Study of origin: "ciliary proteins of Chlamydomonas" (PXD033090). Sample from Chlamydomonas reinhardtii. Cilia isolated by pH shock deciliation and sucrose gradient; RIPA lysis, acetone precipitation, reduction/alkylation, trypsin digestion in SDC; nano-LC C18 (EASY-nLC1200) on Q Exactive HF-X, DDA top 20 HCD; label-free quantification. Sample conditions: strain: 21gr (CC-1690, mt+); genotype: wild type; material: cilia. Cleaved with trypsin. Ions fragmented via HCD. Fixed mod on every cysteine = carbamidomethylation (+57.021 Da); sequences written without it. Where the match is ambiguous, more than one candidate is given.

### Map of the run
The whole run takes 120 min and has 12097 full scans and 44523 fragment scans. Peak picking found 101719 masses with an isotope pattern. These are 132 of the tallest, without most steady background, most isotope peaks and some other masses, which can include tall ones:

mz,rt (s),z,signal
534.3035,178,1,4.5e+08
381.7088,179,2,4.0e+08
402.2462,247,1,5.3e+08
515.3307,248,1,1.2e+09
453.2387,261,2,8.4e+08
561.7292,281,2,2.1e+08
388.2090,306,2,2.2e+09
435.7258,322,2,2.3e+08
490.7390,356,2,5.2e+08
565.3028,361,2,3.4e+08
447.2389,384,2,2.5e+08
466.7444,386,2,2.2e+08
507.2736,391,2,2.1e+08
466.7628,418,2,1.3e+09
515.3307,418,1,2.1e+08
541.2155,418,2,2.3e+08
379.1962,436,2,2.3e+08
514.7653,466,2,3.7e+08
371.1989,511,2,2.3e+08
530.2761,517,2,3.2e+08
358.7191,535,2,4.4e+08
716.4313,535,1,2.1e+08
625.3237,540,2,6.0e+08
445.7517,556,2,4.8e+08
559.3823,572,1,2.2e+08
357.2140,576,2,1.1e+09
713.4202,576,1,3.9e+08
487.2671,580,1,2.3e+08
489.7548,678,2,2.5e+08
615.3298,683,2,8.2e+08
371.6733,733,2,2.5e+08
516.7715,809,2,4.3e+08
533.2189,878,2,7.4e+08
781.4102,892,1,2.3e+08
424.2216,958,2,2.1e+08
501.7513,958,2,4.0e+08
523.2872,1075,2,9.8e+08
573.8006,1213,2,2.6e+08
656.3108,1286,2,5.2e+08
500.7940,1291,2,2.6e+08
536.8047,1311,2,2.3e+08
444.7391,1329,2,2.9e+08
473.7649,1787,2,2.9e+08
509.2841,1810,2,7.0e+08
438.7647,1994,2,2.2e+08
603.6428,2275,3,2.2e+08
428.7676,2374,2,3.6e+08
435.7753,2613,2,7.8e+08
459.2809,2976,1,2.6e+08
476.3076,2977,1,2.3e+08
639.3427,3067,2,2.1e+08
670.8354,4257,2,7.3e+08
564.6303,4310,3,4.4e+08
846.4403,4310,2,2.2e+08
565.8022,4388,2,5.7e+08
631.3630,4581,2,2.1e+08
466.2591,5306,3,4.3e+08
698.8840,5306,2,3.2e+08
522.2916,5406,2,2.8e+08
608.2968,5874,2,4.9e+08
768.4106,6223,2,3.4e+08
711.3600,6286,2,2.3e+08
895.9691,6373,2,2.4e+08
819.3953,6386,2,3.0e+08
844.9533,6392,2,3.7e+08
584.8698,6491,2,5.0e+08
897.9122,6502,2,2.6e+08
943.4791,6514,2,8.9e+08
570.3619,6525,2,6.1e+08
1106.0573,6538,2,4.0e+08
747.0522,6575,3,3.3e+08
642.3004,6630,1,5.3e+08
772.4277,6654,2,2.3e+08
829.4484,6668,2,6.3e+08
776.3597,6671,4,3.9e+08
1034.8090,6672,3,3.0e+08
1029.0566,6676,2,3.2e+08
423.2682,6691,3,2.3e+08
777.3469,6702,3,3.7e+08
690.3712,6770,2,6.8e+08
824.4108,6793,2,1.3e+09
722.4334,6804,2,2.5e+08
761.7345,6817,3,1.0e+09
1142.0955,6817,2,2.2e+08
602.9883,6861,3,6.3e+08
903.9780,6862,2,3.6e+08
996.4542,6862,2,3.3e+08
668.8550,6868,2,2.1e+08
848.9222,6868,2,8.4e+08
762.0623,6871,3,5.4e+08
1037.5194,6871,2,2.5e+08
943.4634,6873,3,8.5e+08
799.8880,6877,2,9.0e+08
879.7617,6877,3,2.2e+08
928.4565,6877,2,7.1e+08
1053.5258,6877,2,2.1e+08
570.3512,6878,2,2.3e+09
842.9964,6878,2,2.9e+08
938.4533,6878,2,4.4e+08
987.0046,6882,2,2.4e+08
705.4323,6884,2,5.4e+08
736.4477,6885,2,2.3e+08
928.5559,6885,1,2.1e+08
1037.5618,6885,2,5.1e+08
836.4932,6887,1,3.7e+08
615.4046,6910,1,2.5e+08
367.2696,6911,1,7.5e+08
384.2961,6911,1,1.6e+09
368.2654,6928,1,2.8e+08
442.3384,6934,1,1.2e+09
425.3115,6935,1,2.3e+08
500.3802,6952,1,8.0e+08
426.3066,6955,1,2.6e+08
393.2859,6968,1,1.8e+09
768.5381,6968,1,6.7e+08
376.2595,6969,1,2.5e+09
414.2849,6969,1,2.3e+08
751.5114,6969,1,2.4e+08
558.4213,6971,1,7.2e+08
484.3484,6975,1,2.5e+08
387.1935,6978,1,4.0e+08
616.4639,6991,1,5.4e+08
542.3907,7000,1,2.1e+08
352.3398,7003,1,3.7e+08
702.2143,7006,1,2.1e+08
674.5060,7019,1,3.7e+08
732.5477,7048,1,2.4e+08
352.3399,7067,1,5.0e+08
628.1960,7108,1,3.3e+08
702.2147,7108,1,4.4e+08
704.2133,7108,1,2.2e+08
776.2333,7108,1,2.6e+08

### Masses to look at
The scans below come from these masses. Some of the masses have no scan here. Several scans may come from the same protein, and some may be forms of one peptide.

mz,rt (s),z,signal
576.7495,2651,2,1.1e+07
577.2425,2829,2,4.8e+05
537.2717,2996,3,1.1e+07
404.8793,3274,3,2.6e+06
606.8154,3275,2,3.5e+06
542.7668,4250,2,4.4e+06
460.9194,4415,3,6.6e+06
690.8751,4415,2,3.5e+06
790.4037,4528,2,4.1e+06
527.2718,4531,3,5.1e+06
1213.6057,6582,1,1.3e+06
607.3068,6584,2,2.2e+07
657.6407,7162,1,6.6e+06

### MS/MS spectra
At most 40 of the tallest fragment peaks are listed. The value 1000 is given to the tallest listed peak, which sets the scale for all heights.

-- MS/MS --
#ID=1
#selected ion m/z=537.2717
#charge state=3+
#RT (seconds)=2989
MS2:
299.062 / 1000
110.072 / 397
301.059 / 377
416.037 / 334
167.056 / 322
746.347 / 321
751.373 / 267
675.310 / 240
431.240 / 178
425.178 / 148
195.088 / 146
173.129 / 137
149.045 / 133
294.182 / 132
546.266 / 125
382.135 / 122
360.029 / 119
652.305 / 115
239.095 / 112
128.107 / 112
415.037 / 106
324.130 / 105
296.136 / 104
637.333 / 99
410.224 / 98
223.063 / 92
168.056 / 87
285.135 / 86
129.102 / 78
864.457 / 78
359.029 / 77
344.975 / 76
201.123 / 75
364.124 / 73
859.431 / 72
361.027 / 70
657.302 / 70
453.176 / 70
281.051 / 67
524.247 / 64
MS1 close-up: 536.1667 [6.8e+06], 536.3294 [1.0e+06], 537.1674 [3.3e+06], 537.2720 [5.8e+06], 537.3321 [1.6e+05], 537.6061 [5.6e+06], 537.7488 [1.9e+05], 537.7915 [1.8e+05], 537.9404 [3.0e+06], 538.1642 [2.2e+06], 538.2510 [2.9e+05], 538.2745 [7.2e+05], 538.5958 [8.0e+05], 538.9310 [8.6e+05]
Interpreted peaks:
y2 +FK	294.182
y3 +H	431.240
y4 +D	546.266
y5 +E	675.310
y6 +A	746.347
y7 +L	859.431
b2 +VT	201.123
b5 +GHE	524.247
b6 +L	637.333
b7 +N	751.373
b8 +L	864.457
y1-H2O	129.102
y5-H2O	657.302
a2	173.129
internal TGH	296.136
internal GHE	324.130
internal EDH-H2O	364.124
internal EDH	382.135
internal TGHE	425.178
internal AEDH	453.176
imm H	110.072
Ranked matches:
1. VTGHELNLAEDHFK (prob. 0.99)

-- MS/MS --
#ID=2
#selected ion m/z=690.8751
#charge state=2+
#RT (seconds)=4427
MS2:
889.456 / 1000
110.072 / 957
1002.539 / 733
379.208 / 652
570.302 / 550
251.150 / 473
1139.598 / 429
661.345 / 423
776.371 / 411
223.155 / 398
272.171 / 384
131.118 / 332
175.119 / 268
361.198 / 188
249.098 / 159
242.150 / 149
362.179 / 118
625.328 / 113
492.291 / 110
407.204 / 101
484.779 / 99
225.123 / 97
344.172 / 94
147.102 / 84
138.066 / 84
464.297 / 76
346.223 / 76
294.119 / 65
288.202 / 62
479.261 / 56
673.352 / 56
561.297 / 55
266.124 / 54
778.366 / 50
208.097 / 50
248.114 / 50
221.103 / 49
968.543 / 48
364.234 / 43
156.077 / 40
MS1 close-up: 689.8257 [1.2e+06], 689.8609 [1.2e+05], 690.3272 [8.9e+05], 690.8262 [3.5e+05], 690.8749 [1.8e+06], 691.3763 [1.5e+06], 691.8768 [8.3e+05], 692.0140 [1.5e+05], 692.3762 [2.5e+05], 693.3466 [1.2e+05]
Interpreted peaks:
y1 +R	175.119
y2 +L	288.202
y5 +CNV	661.345
y6 +D	776.371
y7 +L	889.456
y8 +L	1002.539
y9 +H	1139.598
y9 2+	570.302
b2 +LQ	242.150
b3 +H	379.208
b4 +L	492.291
y9-H2O 2+	561.297
y10-H2O 2+	625.328
b2-NH3	225.123
b3-H2O	361.198
b3-NH3	362.179
a4	464.297
internal HL-CO	223.155
internal HL	251.150
internal QH	266.124
internal HLL	364.234
internal HLLD	479.261
imm H	110.072
Ranked matches:
1. LQHLLDCNVLR (prob. 0.99)

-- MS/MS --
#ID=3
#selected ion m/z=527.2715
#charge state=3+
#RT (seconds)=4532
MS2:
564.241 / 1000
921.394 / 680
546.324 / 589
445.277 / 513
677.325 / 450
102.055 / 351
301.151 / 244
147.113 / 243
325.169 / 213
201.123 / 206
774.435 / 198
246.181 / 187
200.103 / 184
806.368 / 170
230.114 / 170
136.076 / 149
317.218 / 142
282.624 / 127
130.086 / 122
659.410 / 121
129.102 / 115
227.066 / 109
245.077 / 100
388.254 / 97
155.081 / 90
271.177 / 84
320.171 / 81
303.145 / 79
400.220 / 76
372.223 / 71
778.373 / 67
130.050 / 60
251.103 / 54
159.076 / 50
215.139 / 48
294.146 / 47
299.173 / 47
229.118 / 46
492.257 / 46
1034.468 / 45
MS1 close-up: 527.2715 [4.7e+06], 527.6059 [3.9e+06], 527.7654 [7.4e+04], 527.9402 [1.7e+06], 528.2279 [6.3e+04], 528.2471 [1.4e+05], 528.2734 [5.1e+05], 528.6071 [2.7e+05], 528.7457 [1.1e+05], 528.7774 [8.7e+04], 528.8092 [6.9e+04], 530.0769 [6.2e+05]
Interpreted peaks:
y1 +K	147.113
y2 +V	246.181
y3 +A	317.218
y4 +A	388.254
y5 +G	445.277
y6 +T	546.324
y7 +L	659.410
y8 +D	774.435
b2 +YR	320.171
b4 +ED	564.241
b4 2+	282.624
b5 +I	677.325
b6 +E	806.368
b7 +D	921.394
y1-H2O	129.102
y1-NH3	130.086
b2-NH3	303.145
a6	778.373
internal TG	159.076
internal GAA	200.103
internal DI-CO	201.123
internal LT	215.139
internal ED-H2O	227.066
internal DI	229.118
internal TGA	230.114
internal ED	245.077
internal GAAV	299.173
internal TGAA	301.151
imm E	102.055
imm Y	136.076
Ranked matches:
1. YREDIEDLTGAAVK (prob. 0.99)

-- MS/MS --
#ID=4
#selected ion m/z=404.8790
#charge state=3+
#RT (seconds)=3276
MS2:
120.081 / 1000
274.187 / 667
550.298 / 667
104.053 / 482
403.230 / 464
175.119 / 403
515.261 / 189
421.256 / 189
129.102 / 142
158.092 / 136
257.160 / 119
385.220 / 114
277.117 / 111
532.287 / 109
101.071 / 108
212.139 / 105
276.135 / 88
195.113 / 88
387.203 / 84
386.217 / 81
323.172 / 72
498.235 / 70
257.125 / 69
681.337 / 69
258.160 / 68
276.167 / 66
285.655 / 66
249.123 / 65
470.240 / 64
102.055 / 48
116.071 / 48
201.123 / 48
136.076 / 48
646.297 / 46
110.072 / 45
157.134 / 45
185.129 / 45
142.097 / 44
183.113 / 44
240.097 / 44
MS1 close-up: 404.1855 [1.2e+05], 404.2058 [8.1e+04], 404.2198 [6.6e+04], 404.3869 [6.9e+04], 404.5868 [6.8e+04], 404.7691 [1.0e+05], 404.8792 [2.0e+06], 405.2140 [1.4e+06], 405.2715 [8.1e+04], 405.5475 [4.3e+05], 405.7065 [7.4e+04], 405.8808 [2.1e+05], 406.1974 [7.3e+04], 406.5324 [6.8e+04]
Interpreted peaks:
y1 +R	175.119
y2 +V	274.187
y3 +E	403.230
y4 +F	550.298
y5 +M	681.337
b4	532.287
y1-NH3	158.092
y2-NH3	257.160
y3-H2O	385.220
b2-H2O	258.160
b3-H2O	386.217
b3-NH3	387.203
b4-NH3	515.261
b5-NH3	646.297
internal FE-CO	249.123
internal QQ	257.125
internal FQ	276.135
internal FE	277.117
imm Q	101.071
imm E	102.055
imm M	104.053
imm F	120.081
Ranked matches:
1. KFQQMFEVR (prob. 0.99)

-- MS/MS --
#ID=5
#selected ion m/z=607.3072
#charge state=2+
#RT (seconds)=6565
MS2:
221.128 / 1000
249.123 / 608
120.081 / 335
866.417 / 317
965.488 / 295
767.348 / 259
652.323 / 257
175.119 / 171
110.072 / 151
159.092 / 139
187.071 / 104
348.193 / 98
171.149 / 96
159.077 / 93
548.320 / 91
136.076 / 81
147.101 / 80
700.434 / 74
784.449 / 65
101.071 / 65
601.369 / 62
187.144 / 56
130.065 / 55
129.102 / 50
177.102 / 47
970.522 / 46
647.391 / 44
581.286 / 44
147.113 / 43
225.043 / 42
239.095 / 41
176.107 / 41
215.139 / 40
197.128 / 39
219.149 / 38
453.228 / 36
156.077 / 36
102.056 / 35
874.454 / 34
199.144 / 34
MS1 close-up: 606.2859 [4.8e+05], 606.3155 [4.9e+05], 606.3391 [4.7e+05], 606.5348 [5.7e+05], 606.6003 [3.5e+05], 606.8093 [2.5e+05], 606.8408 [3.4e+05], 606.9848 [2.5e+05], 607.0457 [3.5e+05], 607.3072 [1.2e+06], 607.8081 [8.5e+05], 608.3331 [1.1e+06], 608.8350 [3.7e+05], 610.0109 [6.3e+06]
Interpreted peaks:
y1 +R	175.119
y3 +MF	453.228
y4 +Q	581.286
y5 +A	652.323
y6 +D	767.348
y7 +V	866.417
y8 +V	965.488
b2 +TF	249.123
b3 +V	348.193
a2	221.128
internal DA-CO	159.077
internal VV-CO	171.149
internal DA	187.071
internal VV	199.144
imm Q	101.071
imm F	120.081
Ranked matches:
1. TFVVDAQMFR (prob. 0.99)

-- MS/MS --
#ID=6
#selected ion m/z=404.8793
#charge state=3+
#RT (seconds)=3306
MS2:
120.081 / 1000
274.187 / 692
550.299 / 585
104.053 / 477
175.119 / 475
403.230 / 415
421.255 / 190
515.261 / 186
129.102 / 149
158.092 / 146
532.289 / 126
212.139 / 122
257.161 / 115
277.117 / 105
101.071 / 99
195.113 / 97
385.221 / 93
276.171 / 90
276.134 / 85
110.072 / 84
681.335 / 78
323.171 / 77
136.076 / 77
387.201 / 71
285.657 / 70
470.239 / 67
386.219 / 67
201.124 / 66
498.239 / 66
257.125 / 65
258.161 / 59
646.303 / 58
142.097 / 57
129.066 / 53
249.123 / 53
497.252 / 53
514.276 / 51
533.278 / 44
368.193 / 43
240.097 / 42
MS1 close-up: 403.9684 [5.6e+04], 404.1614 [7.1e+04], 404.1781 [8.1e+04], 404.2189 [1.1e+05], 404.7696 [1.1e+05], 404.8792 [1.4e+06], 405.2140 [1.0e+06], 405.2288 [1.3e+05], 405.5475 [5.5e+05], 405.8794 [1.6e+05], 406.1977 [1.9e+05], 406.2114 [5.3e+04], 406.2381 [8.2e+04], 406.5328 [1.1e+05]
The same precursor as scan 4. Shared peaks include that scan's b4, y1, y2, y3, y4 and y5.
Interpreted peaks:
y1 +R	175.119
y2 +V	274.187
y3 +E	403.230
y4 +F	550.299
y5 +M	681.335
b2 +KF	276.171
b4 +QQ	532.289
y1-NH3	158.092
y2-NH3	257.161
y3-H2O	385.221
y4-NH3	533.278
b2-H2O	258.161
b3-H2O	386.219
b3-NH3	387.201
b4-H2O	514.276
b4-NH3	515.261
b5-NH3	646.303
internal FE-CO	249.123
internal QQ	257.125
internal FQ	276.134
internal FE	277.117
imm Q	101.071
imm M	104.053
imm F	120.081
Ranked matches:
1. KFQQMFEVR (prob. 0.99)

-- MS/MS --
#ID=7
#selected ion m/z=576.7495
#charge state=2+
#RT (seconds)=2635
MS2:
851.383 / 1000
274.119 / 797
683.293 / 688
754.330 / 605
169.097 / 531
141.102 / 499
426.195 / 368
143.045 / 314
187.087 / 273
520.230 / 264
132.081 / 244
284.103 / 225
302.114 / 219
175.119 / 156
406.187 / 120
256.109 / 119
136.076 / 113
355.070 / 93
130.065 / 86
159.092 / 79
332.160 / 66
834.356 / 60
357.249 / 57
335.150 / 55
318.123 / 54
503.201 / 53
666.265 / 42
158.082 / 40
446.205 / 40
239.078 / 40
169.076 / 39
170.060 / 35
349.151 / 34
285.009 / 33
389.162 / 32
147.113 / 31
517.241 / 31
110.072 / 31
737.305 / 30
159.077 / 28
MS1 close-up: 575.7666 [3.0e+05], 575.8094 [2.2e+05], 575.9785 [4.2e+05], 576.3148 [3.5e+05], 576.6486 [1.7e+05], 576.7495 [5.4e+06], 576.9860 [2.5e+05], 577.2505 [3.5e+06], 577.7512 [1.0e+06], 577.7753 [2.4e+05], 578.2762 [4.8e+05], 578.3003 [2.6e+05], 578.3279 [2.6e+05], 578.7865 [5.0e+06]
Interpreted peaks:
y1 +R	175.119
y2 +C	335.150
y3 +A	406.187
y4 +N	520.230
y5 +Y	683.293
y6 +A	754.330
y7 +P	851.383
y7 2+	426.195
b2 +DW	302.114
y2-NH3	318.123
y3-NH3	389.162
y4-NH3	503.201
y5-NH3	666.265
y6-NH3	737.305
y7-NH3	834.356
b2-H2O	284.103
a2	274.119
internal PA-CO	141.102
internal PA	169.097
internal PAY	332.160
internal AYN	349.151
internal PAYN	446.205
internal PAYNA	517.241
imm Y	136.076
imm W	159.092
Ranked matches:
1. DWPAYNACR (prob. 0.99)

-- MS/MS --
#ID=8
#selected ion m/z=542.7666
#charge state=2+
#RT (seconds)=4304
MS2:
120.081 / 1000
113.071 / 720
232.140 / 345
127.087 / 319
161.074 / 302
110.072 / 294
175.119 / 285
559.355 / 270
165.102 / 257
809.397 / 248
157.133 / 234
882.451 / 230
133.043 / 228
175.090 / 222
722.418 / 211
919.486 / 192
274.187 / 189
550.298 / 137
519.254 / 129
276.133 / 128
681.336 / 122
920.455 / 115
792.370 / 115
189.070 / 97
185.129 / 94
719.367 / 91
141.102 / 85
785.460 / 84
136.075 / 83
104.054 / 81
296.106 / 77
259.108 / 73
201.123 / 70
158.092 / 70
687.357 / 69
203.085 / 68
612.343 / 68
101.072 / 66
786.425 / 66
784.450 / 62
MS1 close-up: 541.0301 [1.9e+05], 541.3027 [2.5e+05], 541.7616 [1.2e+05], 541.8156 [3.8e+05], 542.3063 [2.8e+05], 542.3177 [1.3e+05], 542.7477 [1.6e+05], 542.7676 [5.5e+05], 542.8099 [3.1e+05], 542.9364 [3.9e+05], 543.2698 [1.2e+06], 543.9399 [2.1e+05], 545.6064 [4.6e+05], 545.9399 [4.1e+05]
Compared with scan 4, the neutral mass is about 128.10 Da lighter. Shared peaks include that scan's y1, y2, y4 and y5.
Interpreted peaks:
y1 +R	175.119
y2 +V	274.187
y4 +FE	550.298
y5 +M	681.336
y6 +Q	809.397
b2 +FQ	276.133
y1-NH3	158.092
y6-NH3	792.370
b2-NH3	259.108
imm Q	101.072
imm M	104.054
imm F	120.081
Ranked matches:
1. FQQMFEVR (prob. 0.99)

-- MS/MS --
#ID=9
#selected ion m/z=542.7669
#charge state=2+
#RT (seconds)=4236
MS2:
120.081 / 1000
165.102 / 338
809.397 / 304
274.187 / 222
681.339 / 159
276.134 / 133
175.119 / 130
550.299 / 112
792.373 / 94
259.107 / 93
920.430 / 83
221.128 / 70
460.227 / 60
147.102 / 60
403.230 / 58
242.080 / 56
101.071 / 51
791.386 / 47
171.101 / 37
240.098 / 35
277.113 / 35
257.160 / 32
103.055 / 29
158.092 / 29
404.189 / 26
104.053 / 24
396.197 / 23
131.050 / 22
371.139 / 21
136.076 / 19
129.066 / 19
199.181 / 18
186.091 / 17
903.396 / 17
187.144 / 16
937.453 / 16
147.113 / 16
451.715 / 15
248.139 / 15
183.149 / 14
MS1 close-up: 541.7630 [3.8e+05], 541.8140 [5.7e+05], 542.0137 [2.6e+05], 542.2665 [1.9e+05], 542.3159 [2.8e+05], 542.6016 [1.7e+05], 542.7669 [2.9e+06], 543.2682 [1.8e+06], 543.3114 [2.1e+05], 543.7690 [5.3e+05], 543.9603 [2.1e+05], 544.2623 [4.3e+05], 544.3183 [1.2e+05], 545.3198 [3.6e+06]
The same precursor as scan 8. The peaks in common include scan 8's b2, y1, y2, y4, y5 and y6.
Interpreted peaks:
y1 +R	175.119
y2 +V	274.187
y3 +E	403.230
y4 +F	550.299
y5 +M	681.339
y6 +Q	809.397
y7 +Q	937.453
b2 +FQ	276.134
b3 +Q	404.189
y1-NH3	158.092
y2-NH3	257.160
y6-H2O	791.386
y6-NH3	792.373
y6-H2O 2+	396.197
y7-NH3	920.430
y7-H2O 2+	460.227
b2-NH3	259.107
a2	248.139
imm Q	101.071
imm M	104.053
imm F	120.081
Ranked matches:
1. FQQMFEVR (prob. 0.99)

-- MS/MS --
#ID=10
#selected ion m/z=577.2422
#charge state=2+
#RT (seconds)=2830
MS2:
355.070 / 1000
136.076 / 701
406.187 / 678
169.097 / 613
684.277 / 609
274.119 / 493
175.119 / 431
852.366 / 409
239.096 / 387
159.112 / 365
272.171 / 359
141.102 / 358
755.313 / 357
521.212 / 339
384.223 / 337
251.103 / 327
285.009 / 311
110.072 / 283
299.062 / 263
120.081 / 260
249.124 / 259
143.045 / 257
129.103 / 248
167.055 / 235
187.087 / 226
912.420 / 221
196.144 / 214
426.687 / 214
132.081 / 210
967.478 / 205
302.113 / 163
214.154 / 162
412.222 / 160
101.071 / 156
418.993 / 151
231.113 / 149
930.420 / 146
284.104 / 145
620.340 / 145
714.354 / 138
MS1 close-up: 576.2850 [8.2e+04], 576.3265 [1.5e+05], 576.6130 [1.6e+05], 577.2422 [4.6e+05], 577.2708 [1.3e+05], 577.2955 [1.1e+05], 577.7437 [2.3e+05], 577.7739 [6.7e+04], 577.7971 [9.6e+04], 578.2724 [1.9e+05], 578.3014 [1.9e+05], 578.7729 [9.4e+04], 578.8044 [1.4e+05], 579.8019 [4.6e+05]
Against scan 7, this peptide measures about 0.99 Da heavier. The peaks in common include scan 7's b2, y1 and y3. Moved by the same mass, divided by the ion's charge: that scan's y4 to 521.212, y5 to 684.277, y6 to 755.313, y7 to 852.366, y7 2+ to 426.687.
Interpreted peaks:
y1 +R	175.119
y3 +AC	406.187
y4 +N[Deamidated]	521.212
y5 +Y	684.277
y6 +A	755.313
y7 +P	852.366
y7 2+	426.687
b2 +DW	302.113
b2-H2O	284.104
a2	274.119
imm Y	136.076
Ranked matches:
1. DWPAYN[Deamidated]ACR (prob. 0.99)

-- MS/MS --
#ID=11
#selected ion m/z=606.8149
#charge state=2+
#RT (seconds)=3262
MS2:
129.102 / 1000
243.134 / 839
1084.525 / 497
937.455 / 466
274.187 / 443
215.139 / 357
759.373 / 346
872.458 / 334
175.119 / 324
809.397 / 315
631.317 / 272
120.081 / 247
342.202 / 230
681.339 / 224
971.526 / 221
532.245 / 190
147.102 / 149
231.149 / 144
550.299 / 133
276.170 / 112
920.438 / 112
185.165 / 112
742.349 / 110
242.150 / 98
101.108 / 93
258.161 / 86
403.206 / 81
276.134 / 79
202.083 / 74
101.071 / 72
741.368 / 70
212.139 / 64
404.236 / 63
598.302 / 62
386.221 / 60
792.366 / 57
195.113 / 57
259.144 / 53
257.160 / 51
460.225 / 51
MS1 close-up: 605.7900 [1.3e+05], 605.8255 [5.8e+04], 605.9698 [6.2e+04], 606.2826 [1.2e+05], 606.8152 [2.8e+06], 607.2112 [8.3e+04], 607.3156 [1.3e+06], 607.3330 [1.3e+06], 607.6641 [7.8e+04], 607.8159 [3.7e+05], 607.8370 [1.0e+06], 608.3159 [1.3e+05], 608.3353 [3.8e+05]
The same neutral mass as scan 4, in a different charge state and at about the same time. Shared peaks include that scan's y1, y2, y4 and y5.
Interpreted peaks:
y1 +R	175.119
y2 +V	274.187
y4 +FE	550.299
y5 +M	681.339
y6 +Q	809.397
y7 +Q	937.455
y8 +F	1084.525
b2 +KF	276.170
y2-NH3	257.160
y6-NH3	792.366
y7-NH3	920.438
y7-H2O 2+	460.225
b2-H2O	258.161
b2-NH3	259.144
b3-H2O	386.221
a1	101.108
p-NH3 2+	598.302
internal FQ	276.134
imm Q	101.071
imm F	120.081
Ranked matches:
1. KFQQMFEVR (prob. 0.99)

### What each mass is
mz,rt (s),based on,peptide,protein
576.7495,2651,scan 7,DWPAYNACR,ODA2
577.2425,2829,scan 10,DWPAYN[Deamidated]ACR,ODA2
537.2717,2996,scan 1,VTGHELNLAEDHFK,ODA2
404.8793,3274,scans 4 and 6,KFQQMFEVR,ODA2
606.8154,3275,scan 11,KFQQMFEVR,ODA2
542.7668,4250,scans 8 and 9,FQQMFEVR,ODA2
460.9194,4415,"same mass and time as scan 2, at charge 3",LQHLLDCNVLR,ODA2
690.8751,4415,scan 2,LQHLLDCNVLR,ODA2
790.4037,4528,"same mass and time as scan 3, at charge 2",YREDIEDLTGAAVK,ODA2
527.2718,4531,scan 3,YREDIEDLTGAAVK,ODA2
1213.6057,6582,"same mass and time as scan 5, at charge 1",TFVVDAQMFR,ODA2
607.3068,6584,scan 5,TFVVDAQMFR,ODA2
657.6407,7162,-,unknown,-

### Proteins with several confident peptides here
- Scans 1, 2, 3, 4, 5, 6, 7, 8, 9, 10 and 11: 7 peptides of Dynein gamma chain, flagellar outer arm (ODA2, Q39575). These scans cover residues 1177-1186, 1209-1217, 1302-1310 and 1342-1380 of its 4485 residues.